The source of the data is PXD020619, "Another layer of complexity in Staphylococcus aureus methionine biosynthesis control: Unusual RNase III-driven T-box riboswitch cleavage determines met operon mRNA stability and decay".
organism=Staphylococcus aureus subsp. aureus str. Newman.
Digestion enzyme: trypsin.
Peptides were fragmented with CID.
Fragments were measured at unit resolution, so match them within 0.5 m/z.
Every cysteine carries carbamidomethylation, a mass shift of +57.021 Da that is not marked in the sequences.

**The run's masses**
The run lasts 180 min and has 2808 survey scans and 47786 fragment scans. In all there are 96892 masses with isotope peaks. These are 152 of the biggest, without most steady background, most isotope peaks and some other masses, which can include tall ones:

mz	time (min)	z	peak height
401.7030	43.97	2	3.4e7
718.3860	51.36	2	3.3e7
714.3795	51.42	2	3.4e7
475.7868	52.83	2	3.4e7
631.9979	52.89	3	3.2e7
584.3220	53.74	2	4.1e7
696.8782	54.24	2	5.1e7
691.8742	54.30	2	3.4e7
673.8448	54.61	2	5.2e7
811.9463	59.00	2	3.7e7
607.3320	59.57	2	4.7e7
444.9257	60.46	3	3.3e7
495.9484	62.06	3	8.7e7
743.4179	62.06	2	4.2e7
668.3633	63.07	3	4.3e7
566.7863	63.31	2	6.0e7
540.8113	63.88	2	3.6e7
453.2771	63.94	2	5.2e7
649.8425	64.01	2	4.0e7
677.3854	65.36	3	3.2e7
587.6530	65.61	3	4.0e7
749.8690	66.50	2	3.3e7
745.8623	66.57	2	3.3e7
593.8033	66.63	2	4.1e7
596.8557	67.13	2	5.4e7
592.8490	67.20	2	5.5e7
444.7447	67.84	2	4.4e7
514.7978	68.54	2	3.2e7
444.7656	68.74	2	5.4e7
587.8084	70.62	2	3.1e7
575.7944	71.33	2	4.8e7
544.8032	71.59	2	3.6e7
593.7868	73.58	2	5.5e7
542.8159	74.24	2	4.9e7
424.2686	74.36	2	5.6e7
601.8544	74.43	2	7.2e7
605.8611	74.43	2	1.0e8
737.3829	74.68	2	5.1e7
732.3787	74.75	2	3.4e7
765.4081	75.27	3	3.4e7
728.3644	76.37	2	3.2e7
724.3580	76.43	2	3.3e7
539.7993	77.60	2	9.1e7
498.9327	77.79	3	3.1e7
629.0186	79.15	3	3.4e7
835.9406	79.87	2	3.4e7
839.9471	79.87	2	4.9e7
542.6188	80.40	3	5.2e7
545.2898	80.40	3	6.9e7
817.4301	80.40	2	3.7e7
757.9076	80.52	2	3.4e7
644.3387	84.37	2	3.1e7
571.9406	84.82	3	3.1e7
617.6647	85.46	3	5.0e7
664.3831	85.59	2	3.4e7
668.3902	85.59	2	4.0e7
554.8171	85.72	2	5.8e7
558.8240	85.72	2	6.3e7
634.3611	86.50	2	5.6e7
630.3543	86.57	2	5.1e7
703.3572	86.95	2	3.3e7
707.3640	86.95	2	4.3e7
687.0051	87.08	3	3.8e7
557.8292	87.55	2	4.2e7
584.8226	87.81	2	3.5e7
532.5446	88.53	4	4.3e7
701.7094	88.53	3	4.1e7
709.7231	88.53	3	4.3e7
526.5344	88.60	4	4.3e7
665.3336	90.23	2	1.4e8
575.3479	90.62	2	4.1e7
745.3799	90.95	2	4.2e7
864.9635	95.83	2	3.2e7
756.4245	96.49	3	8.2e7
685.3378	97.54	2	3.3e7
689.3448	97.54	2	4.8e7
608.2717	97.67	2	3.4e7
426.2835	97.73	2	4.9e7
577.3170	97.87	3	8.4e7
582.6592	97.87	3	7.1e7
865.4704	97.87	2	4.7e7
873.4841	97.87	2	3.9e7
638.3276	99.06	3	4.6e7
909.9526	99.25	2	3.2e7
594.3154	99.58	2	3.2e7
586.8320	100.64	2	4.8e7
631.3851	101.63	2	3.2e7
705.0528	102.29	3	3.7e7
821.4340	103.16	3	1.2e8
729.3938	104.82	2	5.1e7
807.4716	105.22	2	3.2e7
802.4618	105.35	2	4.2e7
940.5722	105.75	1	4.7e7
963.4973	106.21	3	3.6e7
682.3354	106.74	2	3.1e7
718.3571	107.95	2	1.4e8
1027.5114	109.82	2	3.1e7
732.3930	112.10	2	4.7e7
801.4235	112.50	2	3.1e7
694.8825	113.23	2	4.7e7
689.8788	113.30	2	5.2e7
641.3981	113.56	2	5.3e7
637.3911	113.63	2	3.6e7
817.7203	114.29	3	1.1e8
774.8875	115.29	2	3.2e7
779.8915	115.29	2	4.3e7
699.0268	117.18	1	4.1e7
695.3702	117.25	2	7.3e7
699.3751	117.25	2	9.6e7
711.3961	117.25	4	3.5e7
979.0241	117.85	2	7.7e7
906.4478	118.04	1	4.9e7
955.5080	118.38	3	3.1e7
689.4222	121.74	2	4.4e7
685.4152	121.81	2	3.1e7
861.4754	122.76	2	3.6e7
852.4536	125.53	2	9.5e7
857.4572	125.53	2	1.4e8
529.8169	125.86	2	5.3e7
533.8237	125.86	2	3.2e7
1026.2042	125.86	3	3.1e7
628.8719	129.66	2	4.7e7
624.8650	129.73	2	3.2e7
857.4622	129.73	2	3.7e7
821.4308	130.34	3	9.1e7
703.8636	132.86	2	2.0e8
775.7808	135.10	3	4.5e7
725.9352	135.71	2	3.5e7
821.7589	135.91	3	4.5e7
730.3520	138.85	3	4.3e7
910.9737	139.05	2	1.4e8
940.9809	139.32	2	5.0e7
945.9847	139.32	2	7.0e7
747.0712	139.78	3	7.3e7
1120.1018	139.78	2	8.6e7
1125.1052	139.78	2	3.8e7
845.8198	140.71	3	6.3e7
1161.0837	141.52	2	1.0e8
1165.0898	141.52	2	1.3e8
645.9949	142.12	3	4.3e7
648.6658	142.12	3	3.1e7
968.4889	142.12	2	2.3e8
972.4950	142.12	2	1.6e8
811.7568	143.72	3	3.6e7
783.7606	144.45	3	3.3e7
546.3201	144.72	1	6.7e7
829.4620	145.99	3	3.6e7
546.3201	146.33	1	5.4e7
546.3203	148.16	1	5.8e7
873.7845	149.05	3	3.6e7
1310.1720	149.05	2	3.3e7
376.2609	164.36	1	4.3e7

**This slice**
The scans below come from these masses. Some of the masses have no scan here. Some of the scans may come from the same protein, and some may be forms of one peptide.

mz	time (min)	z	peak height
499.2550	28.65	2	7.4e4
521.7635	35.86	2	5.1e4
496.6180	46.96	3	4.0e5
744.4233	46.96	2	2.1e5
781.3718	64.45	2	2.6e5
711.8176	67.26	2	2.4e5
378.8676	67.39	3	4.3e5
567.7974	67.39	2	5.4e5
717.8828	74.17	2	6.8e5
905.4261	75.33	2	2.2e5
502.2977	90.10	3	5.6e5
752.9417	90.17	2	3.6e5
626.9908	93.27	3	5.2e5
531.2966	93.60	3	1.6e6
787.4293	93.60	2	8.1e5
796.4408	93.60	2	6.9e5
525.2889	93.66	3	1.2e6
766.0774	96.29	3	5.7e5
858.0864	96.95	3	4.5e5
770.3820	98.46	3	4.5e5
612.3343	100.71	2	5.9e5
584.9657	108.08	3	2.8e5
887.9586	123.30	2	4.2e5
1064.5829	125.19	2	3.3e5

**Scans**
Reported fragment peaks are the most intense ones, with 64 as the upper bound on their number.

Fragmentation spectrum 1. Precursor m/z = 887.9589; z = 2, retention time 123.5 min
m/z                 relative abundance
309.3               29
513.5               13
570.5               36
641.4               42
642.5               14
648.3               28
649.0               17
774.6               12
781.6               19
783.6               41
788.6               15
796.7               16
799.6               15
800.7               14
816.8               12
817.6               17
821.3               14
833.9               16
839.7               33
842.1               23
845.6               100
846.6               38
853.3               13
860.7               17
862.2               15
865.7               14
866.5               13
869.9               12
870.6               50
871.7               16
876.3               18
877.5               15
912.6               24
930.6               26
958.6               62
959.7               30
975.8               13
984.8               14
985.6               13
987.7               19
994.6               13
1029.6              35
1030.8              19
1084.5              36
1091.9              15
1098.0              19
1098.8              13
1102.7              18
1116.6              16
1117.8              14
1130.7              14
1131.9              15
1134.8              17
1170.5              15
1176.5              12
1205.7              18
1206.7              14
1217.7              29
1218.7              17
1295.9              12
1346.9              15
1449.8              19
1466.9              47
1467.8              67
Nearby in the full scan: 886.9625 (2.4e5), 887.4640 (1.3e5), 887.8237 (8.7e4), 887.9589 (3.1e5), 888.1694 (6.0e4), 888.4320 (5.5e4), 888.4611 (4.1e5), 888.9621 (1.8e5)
Putative peptide: TLDVESTALGFAGGFPGK[Label:13C(6)15N(2)] (prob. 0.99)
Source protein: Tagatose-6-phosphate kinase (fruB, A0A0H3KF02)
What each peak is: 309.3 = y3, 513.5 = y5, 570.5 = y6, 641.4 = y7, 788.6 = y8, 845.6 = y9, 958.6 = y10, 1029.6 = y11, 1130.7 = y12, 1217.7 = y13, 1346.9 = y14, 817.6 = b8, 930.6 = b9, 987.7 = b10, 1134.8 = b11, 1205.7 = b12, 1466.9 = b15, 799.6 = b8-H2O, 912.6 = b9-H2O, 1116.6 = b11-H2O, 642.5 = y7 M+1, 846.6 = y9 M+1, 959.7 = y10 M+1, 1030.8 = y11 M+1, 1117.8 = b11-H2O M+1, 1206.7 = b12 M+1, 1218.7 = y13 M+1

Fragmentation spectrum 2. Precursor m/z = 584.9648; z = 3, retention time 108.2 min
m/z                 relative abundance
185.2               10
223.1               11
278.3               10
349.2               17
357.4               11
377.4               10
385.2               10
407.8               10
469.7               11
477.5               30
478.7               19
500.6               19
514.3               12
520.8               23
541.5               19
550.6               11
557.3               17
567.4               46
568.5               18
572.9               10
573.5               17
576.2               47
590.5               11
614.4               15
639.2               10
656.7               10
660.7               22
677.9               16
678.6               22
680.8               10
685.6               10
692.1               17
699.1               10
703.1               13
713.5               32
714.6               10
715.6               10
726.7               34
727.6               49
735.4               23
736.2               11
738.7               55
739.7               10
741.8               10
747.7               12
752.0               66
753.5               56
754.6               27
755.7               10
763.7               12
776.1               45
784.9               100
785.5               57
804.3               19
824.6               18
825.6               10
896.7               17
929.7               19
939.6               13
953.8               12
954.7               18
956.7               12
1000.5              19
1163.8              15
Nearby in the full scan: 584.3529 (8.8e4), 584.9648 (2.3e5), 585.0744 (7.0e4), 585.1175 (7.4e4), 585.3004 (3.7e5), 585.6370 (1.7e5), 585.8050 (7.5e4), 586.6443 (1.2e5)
Putative peptide: ALVDSGAVTDAYIQAMK (prob. 0.99)
Source protein: Mannitol-specific phosphotransferase enzyme IIA component (mtlF, P0A0D7)
What each peak is: 278.3 = y2, 349.2 = y3, 477.5 = y4, 590.5 = y5, 753.5 = y6, 377.4 = y6^2, 824.6 = y7, 939.6 = y8, 520.8 = y9^2, 677.9 = y13^2, 784.9 = y15^2, 185.2 = b2, 614.4 = b7, 713.5 = b8, 357.4 = b8^2, 407.8 = b9^2, 929.7 = b10, 1000.5 = b11, 1163.8 = b12, 639.2 = b13^2, 703.1 = b14^2, 738.7 = b15^2, 804.3 = b16^2, 776.1 = y15-H2O^2, 573.5 = b12-H2O^2 or y5-NH3, 714.6 = b8 M+1, 754.6 = y6 M+1, 825.6 = y7 M+1

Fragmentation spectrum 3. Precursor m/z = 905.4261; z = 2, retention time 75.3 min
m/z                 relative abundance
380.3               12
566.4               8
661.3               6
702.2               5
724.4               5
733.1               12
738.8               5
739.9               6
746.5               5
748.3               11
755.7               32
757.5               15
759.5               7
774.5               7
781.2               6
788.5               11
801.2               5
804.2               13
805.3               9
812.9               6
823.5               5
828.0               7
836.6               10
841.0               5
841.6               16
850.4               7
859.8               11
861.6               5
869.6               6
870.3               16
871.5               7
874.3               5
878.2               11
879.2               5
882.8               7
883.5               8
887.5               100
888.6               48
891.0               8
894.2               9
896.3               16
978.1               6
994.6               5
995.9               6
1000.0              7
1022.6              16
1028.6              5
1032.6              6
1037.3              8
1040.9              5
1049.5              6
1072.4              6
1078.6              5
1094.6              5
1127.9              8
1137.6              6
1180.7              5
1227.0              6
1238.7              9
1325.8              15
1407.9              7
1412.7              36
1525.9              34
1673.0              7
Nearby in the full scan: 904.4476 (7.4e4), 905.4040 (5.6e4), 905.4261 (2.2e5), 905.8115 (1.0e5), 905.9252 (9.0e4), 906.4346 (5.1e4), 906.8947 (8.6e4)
Putative peptide: HFLSSTDQNTLYSMR[Label:13C(6)15N(4)] (prob. 0.99)
Source protein: Mannosyl-glycoprotein endo-beta-N-acetylglucosamidase (NWMN_1667, A0A0H3KH72)
What each peak is: 566.4 = y4, 1022.6 = y8, 1137.6 = y9, 1238.7 = y10, 1325.8 = y11, 1412.7 = y12, 1525.9 = y13, 1673.0 = y14, 788.5 = b7, 1407.9 = b12, 748.3 = b13^2, 828.0 = y14-H2O^2, 380.3 = b3-H2O, 896.3 = precursor-H2O^2

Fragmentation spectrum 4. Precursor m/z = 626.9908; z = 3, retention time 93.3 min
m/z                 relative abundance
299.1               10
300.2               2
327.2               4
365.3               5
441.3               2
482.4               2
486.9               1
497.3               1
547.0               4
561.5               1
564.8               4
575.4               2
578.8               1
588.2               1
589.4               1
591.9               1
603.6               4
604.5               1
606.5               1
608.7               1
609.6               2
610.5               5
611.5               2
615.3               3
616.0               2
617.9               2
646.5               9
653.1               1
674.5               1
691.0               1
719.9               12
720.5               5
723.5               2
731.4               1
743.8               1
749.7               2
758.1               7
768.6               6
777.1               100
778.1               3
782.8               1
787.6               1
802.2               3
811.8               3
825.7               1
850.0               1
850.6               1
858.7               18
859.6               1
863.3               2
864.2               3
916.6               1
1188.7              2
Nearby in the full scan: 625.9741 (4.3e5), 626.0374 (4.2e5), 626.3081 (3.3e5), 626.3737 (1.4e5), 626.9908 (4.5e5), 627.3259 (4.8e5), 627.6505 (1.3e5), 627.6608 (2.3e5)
Putative peptide: YYNFYGVGALDK[Label:13C(6)15N(2)]DPIK[Label:13C(6)15N(2)] (prob. 0.99)
Source protein: Mannosyl-glycoprotein endo-beta-N-acetylglucosamidase (NWMN_1667, A0A0H3KH72)
What each peak is: 365.3 = y3, 564.8 = y11^2, 646.5 = y12^2, 719.9 = y13^2, 777.1 = y14^2, 858.7 = y15^2, 327.2 = b2, 758.1 = b13^2, 299.1 = a2

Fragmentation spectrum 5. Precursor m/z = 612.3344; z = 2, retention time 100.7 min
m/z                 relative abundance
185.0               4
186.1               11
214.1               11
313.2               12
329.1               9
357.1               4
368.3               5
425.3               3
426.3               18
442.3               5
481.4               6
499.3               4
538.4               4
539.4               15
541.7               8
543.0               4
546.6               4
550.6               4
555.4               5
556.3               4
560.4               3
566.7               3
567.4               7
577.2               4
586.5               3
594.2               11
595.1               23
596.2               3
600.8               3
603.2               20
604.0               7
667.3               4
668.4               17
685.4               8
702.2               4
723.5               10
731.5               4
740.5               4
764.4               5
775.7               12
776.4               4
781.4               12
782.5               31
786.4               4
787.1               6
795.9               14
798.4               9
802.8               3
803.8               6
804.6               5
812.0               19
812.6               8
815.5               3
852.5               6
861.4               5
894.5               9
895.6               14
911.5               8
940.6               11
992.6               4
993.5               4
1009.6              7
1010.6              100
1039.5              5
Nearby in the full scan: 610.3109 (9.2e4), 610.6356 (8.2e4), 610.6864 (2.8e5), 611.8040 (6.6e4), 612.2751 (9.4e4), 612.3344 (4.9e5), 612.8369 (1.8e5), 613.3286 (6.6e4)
Putative peptide: NVDLNELLQR[Label:13C(6)15N(4)] (prob. 0.99)
Source protein: Iron-sulfur cluster repair protein ScdA (scdA, A6QDN3)
What each peak is: 185.0 = y1, 313.2 = y2, 426.3 = y3, 539.4 = y4, 668.4 = y5, 782.5 = y6, 895.6 = y7, 1010.6 = y8, 555.4 = y9^2, 214.1 = b2, 329.1 = b3, 442.3 = b4, 685.4 = b6, 798.4 = b7, 911.5 = b8, 1039.5 = b9, 764.4 = y6-H2O, 992.6 = y8-H2O, 425.3 = b4-NH3, 667.3 = b6-H2O, 781.4 = b7-NH3, 894.5 = b8-NH3, 186.1 = a2, 603.2 = precursor-H2O^2

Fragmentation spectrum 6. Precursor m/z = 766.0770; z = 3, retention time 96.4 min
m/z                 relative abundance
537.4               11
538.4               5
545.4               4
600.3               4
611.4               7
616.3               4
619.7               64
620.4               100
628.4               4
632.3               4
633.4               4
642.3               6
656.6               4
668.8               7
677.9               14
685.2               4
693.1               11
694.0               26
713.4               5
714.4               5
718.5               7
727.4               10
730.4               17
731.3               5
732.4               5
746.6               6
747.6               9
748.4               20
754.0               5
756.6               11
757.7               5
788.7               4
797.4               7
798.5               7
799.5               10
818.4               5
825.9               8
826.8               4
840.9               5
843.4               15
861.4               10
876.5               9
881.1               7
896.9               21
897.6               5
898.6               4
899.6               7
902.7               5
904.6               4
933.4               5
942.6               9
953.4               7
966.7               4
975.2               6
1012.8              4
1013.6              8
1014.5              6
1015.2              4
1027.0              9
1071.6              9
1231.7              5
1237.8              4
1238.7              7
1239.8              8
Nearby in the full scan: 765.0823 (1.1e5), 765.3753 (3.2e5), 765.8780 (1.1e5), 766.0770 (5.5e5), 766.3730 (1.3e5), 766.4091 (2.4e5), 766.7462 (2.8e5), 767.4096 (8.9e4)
Putative peptide: TMGATGLK[Label:13C(6)15N(2)]EVSEAAVLNANYIK[Label:13C(6)15N(2)] (prob. 0.99)
Source protein: Probable glycine dehydrogenase (decarboxylating) subunit 2 (gcvPB, A6QH79)
What each peak is: 545.4 = y4, 616.3 = y5, 730.4 = y6, 843.4 = y7, 942.6 = y8, 1013.6 = y9, 632.3 = b7, 897.6 = b9, 677.9 = b14^2, 727.4 = b15^2, 876.5 = b18^2, 1015.2 = b20^2, 1071.6 = b21^2, 731.3 = y6 M+1, 1014.5 = y9 M+1

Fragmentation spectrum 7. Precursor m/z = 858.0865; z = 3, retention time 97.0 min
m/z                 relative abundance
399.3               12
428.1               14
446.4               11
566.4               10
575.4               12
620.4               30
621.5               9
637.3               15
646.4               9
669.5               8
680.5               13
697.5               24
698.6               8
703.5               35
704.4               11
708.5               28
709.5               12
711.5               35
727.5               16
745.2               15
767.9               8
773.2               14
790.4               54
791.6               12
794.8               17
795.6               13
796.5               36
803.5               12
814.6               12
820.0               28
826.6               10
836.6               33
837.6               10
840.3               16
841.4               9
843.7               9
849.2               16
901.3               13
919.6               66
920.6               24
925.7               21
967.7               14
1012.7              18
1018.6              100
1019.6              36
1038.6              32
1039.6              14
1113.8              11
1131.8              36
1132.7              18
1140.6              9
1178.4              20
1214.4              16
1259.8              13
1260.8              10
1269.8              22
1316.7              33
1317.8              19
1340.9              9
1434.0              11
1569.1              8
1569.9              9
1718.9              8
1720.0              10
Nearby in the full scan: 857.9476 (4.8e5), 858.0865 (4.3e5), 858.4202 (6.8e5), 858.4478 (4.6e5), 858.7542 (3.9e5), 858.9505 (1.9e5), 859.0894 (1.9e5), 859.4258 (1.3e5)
Putative peptide: DREQVVSTFMGNGLAIPHGTDEAK (prob. 0.90)
Source protein: Mannitol-specific phosphotransferase enzyme IIA component (mtlF, P0A0D7)
What each peak is: 620.4 = y6, 428.1 = y8^2, 967.7 = y9, 1038.6 = y10, 820.0 = y23^3, 727.5 = b6, 814.6 = b7, 711.5 = b13^2, 803.5 = b15^2, 1718.9 = b16, 1113.8 = b21^2, 1178.4 = b22^2, 836.6 = y8-H2O, 796.5 = b7-H2O, 767.9 = b14^2 or y22^3, 621.5 = y6 M+1, 837.6 = y8-H2O M+1, 1039.6 = y10 M+1, 1720.0 = b16 M+1

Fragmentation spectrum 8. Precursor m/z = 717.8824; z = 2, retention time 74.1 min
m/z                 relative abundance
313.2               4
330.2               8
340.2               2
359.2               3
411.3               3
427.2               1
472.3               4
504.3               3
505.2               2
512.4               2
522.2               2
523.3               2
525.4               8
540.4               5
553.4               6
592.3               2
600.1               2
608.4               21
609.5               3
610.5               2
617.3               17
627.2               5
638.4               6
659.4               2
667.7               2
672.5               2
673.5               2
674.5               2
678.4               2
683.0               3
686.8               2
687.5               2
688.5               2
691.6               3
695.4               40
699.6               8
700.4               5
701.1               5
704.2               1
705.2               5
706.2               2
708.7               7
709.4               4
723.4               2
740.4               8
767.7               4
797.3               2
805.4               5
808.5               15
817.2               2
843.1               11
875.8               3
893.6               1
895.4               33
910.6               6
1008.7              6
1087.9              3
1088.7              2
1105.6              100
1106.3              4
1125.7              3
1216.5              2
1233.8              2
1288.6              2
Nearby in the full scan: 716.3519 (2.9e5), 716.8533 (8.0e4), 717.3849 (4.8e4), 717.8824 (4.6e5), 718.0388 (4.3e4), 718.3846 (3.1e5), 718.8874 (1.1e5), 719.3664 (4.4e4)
Putative peptide: SNQPLSLGLNTYK (prob. 0.99)
Source protein: Alanine dehydrogenase 2 (ald2, Q931P7)
What each peak is: 411.3 = y3, 525.4 = y4, 638.4 = y5, 695.4 = y6, 808.5 = y7, 895.4 = y8, 1008.7 = y9, 1105.6 = y10, 553.4 = y10^2, 1233.8 = y11, 617.3 = y11^2, 674.5 = y12^2, 330.2 = b3, 427.2 = b4, 540.4 = b5, 627.2 = b6, 740.4 = b7, 797.3 = b8, 910.6 = b9, 1125.7 = b11, 1288.6 = b12, 678.4 = y6-NH3, 608.4 = y11-H2O^2, 313.2 = b3-NH3, 512.4 = a5

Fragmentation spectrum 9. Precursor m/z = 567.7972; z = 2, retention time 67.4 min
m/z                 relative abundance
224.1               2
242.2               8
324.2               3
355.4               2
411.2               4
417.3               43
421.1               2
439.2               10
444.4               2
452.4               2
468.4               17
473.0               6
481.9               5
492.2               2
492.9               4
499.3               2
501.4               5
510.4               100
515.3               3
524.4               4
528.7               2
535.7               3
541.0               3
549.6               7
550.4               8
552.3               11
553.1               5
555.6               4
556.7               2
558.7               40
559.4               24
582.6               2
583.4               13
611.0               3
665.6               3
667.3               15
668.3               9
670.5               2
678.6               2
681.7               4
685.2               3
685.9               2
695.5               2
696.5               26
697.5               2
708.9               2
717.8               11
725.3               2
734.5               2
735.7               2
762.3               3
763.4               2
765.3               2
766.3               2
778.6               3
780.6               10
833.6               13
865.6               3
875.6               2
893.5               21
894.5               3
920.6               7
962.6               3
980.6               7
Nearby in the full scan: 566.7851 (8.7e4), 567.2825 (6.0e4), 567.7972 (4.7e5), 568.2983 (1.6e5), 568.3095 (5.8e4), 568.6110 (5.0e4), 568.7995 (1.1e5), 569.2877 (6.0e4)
Putative peptide: DGEHLDLLSK[Label:13C(6)15N(2)] (prob. 0.99)
Source protein: Mannitol-specific phosphotransferase enzyme IIA component (mtlF, P0A0D7)
What each peak is: 242.2 = y2, 355.4 = y3, 468.4 = y4, 583.4 = y5, 696.5 = y6, 833.6 = y7, 417.3 = y7^2, 510.4 = y9^2, 439.2 = b4, 552.3 = b5, 667.3 = b6, 780.6 = b7, 893.5 = b8, 980.6 = b9, 421.1 = b4-H2O, 875.6 = b8-H2O, 411.2 = a4, 865.6 = a8, 558.7 = precursor-H2O^2, 697.5 = y6 M+1, 894.5 = b8 M+1

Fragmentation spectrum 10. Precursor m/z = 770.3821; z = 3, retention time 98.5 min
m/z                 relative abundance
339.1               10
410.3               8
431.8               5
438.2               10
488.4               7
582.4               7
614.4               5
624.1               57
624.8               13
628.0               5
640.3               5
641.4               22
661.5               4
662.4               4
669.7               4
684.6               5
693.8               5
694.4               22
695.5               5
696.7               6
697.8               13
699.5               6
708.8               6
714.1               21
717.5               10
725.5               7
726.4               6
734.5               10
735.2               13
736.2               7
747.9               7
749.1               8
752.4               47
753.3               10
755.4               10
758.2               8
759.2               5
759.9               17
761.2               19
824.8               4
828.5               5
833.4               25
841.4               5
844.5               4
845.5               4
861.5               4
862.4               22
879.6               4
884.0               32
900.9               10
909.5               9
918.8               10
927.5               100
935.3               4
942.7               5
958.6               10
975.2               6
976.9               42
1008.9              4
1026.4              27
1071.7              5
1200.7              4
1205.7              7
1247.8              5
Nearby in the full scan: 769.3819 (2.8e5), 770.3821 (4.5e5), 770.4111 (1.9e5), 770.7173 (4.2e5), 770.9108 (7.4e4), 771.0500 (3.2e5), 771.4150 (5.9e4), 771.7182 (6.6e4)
Putative peptide: EQVVSTFMGNGLAIPHGTDEAK[Label:13C(6)15N(2)] (prob. 0.90)
Source protein: Mannitol-specific phosphotransferase enzyme IIA component (mtlF, P0A0D7)
What each peak is: 862.4 = y8, 431.8 = y8^2, 488.4 = y9^2, 694.4 = y14^2, 759.9 = y15^2, 833.4 = y16^2, 884.0 = y17^2, 927.5 = y18^2, 976.9 = y19^2, 1026.4 = y20^2, 841.4 = b16^2, 844.5 = y8-H2O, 958.6 = y9-NH3, 339.1 = b3-H2O, 438.2 = b4-H2O

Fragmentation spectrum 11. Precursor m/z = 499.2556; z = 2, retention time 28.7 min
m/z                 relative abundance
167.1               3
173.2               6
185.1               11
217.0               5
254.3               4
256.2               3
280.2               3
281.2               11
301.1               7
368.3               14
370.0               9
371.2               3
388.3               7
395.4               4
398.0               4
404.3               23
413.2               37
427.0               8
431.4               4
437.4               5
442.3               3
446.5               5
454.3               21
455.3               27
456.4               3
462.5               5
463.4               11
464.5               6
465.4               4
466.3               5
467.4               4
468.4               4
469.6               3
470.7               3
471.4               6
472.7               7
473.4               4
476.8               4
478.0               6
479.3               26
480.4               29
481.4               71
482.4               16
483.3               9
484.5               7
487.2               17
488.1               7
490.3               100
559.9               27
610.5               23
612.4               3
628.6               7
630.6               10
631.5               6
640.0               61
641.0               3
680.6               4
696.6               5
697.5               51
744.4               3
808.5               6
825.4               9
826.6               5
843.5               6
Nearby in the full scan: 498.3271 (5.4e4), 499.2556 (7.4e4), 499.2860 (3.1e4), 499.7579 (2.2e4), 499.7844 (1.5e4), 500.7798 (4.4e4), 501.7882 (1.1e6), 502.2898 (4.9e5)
Putative peptide: GDQSLENVK[Label:13C(6)15N(2)] (prob. 0.99)
Source protein: Uncharacterized protein (NWMN_0585, A0A0H3KET4)
What each peak is: 254.3 = y2, 368.3 = y3, 610.5 = y5, 697.5 = y6, 413.2 = y7^2, 173.2 = b2, 301.1 = b3, 388.3 = b4, 744.4 = b7, 843.5 = b8, 479.3 = y4-H2O, 480.4 = y4-NH3, 808.5 = y7-NH3, 404.3 = y7-H2O^2, 612.4 = b6-H2O, 825.4 = b8-H2O or y7, 490.3 = precursor-H2O^2

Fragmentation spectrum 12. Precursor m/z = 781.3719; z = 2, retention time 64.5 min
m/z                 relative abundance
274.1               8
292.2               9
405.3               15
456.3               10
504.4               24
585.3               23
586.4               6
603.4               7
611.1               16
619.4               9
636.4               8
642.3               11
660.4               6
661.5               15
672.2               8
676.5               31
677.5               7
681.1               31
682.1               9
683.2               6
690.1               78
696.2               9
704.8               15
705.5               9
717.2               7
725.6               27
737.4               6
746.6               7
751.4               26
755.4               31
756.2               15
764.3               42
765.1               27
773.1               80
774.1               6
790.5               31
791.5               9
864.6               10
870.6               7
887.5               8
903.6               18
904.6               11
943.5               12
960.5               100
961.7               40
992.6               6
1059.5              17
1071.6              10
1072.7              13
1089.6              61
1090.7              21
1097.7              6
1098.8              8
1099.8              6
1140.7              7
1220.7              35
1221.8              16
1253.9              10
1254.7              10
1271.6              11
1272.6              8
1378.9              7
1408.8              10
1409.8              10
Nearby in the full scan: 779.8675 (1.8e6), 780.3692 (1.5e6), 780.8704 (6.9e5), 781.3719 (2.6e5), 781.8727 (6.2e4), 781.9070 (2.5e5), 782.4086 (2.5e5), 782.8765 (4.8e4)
Putative peptide: TGINSEGNLGYWDK[Label:13C(6)15N(2)] (prob. 0.99)
Source protein: Chloramphenicol acetyltransferase (P36883)
What each peak is: 619.4 = y4, 676.5 = y5, 903.6 = y7, 960.5 = y8, 1089.6 = y9, 943.5 = b10, 1071.6 = y9-H2O, 1072.7 = y9-NH3, 585.3 = b6-NH3, 642.3 = b7-NH3, 755.4 = b8-H2O, 456.3 = y3 or b5-NH3, 586.4 = b6-NH3 M+1, 677.5 = y5 M+1, 756.2 = b8-H2O M+1, 904.6 = y7 M+1, 961.7 = y8 M+1, 1090.7 = y9 M+1

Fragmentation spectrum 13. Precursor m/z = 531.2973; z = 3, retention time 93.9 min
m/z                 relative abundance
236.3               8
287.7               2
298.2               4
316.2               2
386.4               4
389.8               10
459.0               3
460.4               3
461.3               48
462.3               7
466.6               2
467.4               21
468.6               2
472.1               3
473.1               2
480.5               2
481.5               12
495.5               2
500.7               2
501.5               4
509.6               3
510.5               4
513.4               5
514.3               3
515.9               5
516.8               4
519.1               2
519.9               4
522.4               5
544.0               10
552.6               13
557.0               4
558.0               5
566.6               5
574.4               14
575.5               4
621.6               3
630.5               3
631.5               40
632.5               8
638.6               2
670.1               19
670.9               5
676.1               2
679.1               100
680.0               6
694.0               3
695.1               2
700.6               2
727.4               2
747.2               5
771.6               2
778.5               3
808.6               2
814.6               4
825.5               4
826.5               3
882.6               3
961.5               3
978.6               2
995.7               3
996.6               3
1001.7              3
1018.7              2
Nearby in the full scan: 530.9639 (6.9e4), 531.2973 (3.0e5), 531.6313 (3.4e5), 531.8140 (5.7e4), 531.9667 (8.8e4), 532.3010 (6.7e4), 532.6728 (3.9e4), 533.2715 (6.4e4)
Putative peptide: VK[Label:13C(6)15N(2)]PFYGNFGIYLR[Label:13C(6)15N(4)] (prob. 0.99)
Source protein: Probable glycine dehydrogenase (decarboxylating) subunit 2 (gcvPB, A6QH79)
What each peak is: 298.2 = y2, 461.3 = y3, 574.4 = y4, 631.5 = y5, 778.5 = y6, 389.8 = y6^2, 557.0 = y9^2, 630.5 = y10^2, 679.1 = y11^2, 236.3 = b2, 700.6 = b6, 814.6 = b7, 961.5 = b8, 481.5 = b8^2, 1018.7 = b9, 575.5 = y4 M+1, 632.5 = y5 M+1

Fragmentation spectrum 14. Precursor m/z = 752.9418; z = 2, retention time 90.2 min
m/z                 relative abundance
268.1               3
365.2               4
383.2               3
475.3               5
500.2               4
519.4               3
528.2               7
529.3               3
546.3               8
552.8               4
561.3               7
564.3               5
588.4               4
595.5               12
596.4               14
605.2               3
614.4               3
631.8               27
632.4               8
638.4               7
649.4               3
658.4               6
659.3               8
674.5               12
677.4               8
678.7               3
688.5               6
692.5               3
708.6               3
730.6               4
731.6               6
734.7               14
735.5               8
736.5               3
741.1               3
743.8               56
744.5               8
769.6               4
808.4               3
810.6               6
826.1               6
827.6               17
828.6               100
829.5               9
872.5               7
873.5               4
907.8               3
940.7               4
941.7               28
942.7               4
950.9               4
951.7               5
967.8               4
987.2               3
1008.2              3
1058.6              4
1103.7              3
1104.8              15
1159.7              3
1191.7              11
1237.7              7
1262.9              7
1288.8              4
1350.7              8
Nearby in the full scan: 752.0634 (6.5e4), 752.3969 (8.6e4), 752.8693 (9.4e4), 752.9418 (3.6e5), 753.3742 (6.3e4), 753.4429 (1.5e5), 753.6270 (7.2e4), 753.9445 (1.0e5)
Putative peptide: ELASYLPK[Label:13C(6)15N(2)]PMVIK[Label:13C(6)15N(2)] (prob. 0.99)
Source protein: Probable glycine dehydrogenase (decarboxylating) subunit 2 (gcvPB, A6QH79)
What each peak is: 268.1 = y2, 595.5 = y5, 731.6 = y6, 828.6 = y7, 941.7 = y8, 1104.8 = y9, 1191.7 = y10, 596.4 = y10^2, 1262.9 = y11, 631.8 = y11^2, 688.5 = y12^2, 564.3 = b5, 677.4 = b6, 1237.7 = b11, 1350.7 = b12, 383.2 = b4-H2O, 546.3 = b5-H2O, 659.3 = b6-H2O, 649.4 = a6, 743.8 = precursor-H2O^2, 829.5 = y7 M+1, 942.7 = y8 M+1

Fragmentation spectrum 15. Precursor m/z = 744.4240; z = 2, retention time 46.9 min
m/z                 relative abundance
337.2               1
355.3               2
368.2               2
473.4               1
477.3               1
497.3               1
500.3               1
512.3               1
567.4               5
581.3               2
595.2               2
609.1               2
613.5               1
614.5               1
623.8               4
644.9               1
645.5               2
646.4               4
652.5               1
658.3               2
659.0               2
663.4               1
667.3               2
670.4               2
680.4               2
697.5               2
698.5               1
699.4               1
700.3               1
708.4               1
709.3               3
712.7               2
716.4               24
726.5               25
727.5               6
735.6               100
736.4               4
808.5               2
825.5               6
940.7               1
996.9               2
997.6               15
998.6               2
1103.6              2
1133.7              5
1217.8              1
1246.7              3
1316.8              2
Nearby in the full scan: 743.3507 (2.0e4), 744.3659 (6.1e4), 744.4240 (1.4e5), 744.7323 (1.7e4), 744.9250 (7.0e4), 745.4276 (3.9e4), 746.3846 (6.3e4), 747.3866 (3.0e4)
Putative peptide: QLIK[Label:13C(6)15N(2)]GDQSLENVK[Label:13C(6)15N(2)] (prob. 0.99)
Source protein: Uncharacterized protein (NWMN_0585, A0A0H3KET4)
What each peak is: 497.3 = y4, 697.5 = y6, 825.5 = y7, 997.6 = y9, 1133.7 = y10, 567.4 = y10^2, 1246.7 = y11, 623.8 = y11^2, 646.4 = b6-NH3, 1103.6 = b10-NH3, 735.6 = precursor-H2O^2, 698.5 = y6 M+1, 998.6 = y9 M+1

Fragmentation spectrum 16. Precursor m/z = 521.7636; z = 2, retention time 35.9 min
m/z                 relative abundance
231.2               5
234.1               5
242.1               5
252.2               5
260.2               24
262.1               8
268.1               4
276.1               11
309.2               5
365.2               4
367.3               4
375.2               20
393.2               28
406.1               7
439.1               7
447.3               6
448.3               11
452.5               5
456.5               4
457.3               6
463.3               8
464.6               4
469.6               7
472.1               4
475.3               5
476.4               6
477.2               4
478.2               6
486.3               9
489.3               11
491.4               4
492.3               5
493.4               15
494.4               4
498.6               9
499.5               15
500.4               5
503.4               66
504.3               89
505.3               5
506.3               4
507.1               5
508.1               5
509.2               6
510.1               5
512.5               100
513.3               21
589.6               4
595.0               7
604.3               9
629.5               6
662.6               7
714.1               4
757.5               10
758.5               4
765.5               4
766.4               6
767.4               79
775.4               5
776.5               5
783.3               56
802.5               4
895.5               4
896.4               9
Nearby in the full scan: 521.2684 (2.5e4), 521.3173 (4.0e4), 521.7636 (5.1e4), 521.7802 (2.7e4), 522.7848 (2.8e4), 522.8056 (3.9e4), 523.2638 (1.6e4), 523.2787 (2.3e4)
Putative peptide: FKYDNDIK (prob. 0.99)
Source protein: Probable glycine dehydrogenase (decarboxylating) subunit 2 (gcvPB, A6QH79)
What each peak is: 260.2 = y2, 375.2 = y3, 489.3 = y4, 604.3 = y5, 767.4 = y6, 895.5 = y7, 448.3 = y7^2, 276.1 = b2, 783.3 = b6, 896.4 = b7, 512.5 = precursor-H2O^2

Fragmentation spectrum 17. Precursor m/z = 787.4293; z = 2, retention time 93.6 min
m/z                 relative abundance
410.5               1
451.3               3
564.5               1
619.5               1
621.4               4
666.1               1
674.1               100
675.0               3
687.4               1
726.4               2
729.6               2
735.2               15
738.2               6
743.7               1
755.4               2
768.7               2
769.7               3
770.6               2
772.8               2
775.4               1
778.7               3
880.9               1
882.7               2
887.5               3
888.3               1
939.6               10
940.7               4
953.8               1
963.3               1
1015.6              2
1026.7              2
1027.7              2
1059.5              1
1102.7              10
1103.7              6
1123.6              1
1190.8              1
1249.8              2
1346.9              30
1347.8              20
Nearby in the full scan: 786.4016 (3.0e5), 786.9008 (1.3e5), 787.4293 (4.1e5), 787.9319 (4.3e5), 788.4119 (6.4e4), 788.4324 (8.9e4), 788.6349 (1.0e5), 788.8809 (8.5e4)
Putative peptide: VKPFYGNFGIYLR (prob. 0.99)
Source protein: Probable glycine dehydrogenase (decarboxylating) subunit 2 (gcvPB, A6QH79)
What each peak is: 451.3 = y3, 621.4 = y5, 768.7 = y6, 939.6 = y8, 1102.7 = y9, 1346.9 = y11, 674.1 = y11^2, 738.2 = y12^2, 940.7 = y8 M+1, 1103.7 = y9 M+1, 1347.8 = y11 M+1

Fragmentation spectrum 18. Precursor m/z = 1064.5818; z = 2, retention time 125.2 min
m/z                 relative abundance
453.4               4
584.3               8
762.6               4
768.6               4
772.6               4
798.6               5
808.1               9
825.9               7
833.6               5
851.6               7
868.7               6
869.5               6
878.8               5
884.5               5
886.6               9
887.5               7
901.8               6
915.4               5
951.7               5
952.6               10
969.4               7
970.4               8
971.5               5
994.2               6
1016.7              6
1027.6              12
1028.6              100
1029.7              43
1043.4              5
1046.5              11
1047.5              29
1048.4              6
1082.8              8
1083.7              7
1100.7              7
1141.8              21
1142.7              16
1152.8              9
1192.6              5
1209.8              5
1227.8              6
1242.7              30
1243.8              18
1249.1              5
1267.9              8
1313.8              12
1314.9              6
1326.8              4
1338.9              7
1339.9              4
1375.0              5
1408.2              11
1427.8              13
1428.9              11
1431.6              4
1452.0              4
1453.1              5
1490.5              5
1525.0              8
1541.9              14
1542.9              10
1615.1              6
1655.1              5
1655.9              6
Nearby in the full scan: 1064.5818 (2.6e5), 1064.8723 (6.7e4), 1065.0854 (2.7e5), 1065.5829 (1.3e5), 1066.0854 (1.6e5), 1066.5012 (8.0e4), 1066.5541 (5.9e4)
Putative peptide: TSTLALNNATLPYALMLANK[Label:13C(6)15N(2)] (prob. 0.99)
Source protein: Alanine dehydrogenase 2 (ald2, Q931P7)
What each peak is: 453.4 = y4, 584.3 = y5, 768.6 = y7, 1028.6 = y9, 1141.8 = y10, 1242.7 = y11, 1313.8 = y12, 1427.8 = y13, 1541.9 = y14, 1655.1 = y15, 886.6 = b9, 1100.7 = b11, 1525.0 = y14-NH3, 970.4 = y18^2 or b10-NH3, 1029.7 = y9 M+1, 1142.7 = y10 M+1, 1243.8 = y11 M+1, 1314.9 = y12 M+1, 1428.9 = y13 M+1, 1542.9 = y14 M+1, 1655.9 = y15 M+1

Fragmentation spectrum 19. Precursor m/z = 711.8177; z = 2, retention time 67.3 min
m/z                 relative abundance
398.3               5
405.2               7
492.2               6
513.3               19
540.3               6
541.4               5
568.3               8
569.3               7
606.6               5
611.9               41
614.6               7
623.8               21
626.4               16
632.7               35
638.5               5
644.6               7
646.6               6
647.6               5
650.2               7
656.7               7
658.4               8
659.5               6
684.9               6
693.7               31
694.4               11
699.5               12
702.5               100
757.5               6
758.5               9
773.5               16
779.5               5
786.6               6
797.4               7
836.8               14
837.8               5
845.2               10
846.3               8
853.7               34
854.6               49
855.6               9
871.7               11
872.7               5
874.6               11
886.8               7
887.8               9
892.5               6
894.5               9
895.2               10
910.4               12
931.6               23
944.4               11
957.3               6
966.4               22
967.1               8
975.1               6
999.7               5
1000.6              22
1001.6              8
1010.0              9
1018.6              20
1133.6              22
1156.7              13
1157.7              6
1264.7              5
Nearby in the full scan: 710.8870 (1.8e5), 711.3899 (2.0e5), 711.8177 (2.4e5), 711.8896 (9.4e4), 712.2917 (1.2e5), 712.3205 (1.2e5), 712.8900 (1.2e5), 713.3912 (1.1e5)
Putative peptide: SAMDSGTFIDNEK[Label:13C(6)15N(2)] (prob. 0.99)
Source protein: Mannosyl-glycoprotein endo-beta-N-acetylglucosamidase (NWMN_1667, A0A0H3KH72)
What each peak is: 398.3 = y3, 513.3 = y4, 626.4 = y5, 773.5 = y6, 874.6 = y7, 931.6 = y8, 1018.6 = y9, 1133.6 = y10, 1264.7 = y11, 632.7 = y11^2, 405.2 = b4, 492.2 = b5, 650.2 = b7, 797.4 = b8, 910.4 = b9, 1000.6 = y9-H2O, 779.5 = b8-H2O, 892.5 = b9-H2O, 702.5 = precursor-H2O^2, 1001.6 = y9-H2O M+1

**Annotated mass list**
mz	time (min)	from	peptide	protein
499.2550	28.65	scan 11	GDQSLENVK[Label:13C(6)15N(2)]	Uncharacterized protein (A0A0H3KET4)
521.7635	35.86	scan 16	FKYDNDIK	gcvPB
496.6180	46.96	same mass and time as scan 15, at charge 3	QLIK[Label:13C(6)15N(2)]GDQSLENVK[Label:13C(6)15N(2)]	Uncharacterized protein (A0A0H3KET4)
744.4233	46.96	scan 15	QLIK[Label:13C(6)15N(2)]GDQSLENVK[Label:13C(6)15N(2)]	Uncharacterized protein (A0A0H3KET4)
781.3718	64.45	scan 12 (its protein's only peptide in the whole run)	TGINSEGNLGYWDK[Label:13C(6)15N(2)]	Chloramphenicol acetyltransferase (P36883) (rests on one peptide)
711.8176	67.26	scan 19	SAMDSGTFIDNEK[Label:13C(6)15N(2)]	Mannosyl-glycoprotein endo-beta-N-acetylglucosamidase (A0A0H3KH72)
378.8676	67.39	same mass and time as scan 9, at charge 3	DGEHLDLLSK[Label:13C(6)15N(2)]	mtlF
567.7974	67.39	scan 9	DGEHLDLLSK[Label:13C(6)15N(2)]	mtlF
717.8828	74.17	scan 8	SNQPLSLGLNTYK	ald2
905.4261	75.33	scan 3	HFLSSTDQNTLYSMR[Label:13C(6)15N(4)]	Mannosyl-glycoprotein endo-beta-N-acetylglucosamidase (A0A0H3KH72)
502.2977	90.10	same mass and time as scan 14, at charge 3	ELASYLPK[Label:13C(6)15N(2)]PMVIK[Label:13C(6)15N(2)]	gcvPB
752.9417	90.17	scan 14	ELASYLPK[Label:13C(6)15N(2)]PMVIK[Label:13C(6)15N(2)]	gcvPB
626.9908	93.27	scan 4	YYNFYGVGALDK[Label:13C(6)15N(2)]DPIK[Label:13C(6)15N(2)]	Mannosyl-glycoprotein endo-beta-N-acetylglucosamidase (A0A0H3KH72)
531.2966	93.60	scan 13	VK[Label:13C(6)15N(2)]PFYGNFGIYLR[Label:13C(6)15N(4)]	gcvPB
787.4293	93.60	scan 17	VKPFYGNFGIYLR	gcvPB
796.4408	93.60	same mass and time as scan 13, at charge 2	VK[Label:13C(6)15N(2)]PFYGNFGIYLR[Label:13C(6)15N(4)]	gcvPB
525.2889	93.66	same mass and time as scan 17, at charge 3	VKPFYGNFGIYLR	gcvPB
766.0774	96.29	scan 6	TMGATGLK[Label:13C(6)15N(2)]EVSEAAVLNANYIK[Label:13C(6)15N(2)]	gcvPB
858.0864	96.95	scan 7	DREQVVSTFMGNGLAIPHGTDEAK	mtlF
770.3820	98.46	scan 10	EQVVSTFMGNGLAIPHGTDEAK[Label:13C(6)15N(2)]	mtlF
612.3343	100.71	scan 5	NVDLNELLQR[Label:13C(6)15N(4)]	scdA
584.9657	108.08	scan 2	ALVDSGAVTDAYIQAMK	mtlF
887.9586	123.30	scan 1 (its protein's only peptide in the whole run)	TLDVESTALGFAGGFPGK[Label:13C(6)15N(2)]	fruB (rests on one peptide)
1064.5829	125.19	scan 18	TSTLALNNATLPYALMLANK[Label:13C(6)15N(2)]	ald2

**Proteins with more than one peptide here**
- Scans 2, 7, 9 and 10: 4 peptides of Mannitol-specific phosphotransferase enzyme IIA component (mtlF, P0A0D7). These scans cover residues 29-69 and 103-112 of its 144 residues.
- Scans 3, 4 and 19: 3 peptides of Mannosyl-glycoprotein endo-beta-N-acetylglucosamidase (NWMN_1667, A0A0H3KH72). These scans cover residues 86-98, 174-189 and 217-231 of its 284 residues.
- Scans 6, 13, 14, 16 and 17: 4 peptides of Probable glycine dehydrogenase (decarboxylating) subunit 2 (gcvPB, A6QH79). These scans cover residues 294-306, 311-318, 324-336 and 343-364 of its 490 residues.
- Scans 8 and 18: 2 peptides of Alanine dehydrogenase 2 (ald2, Q931P7). These scans cover residues 308-327 and 335-347 of its 372 residues.
- Scans 11 and 15: 2 peptides of Uncharacterized protein (NWMN_0585, A0A0H3KET4). These scans cover residues 38-50 of its 168 residues.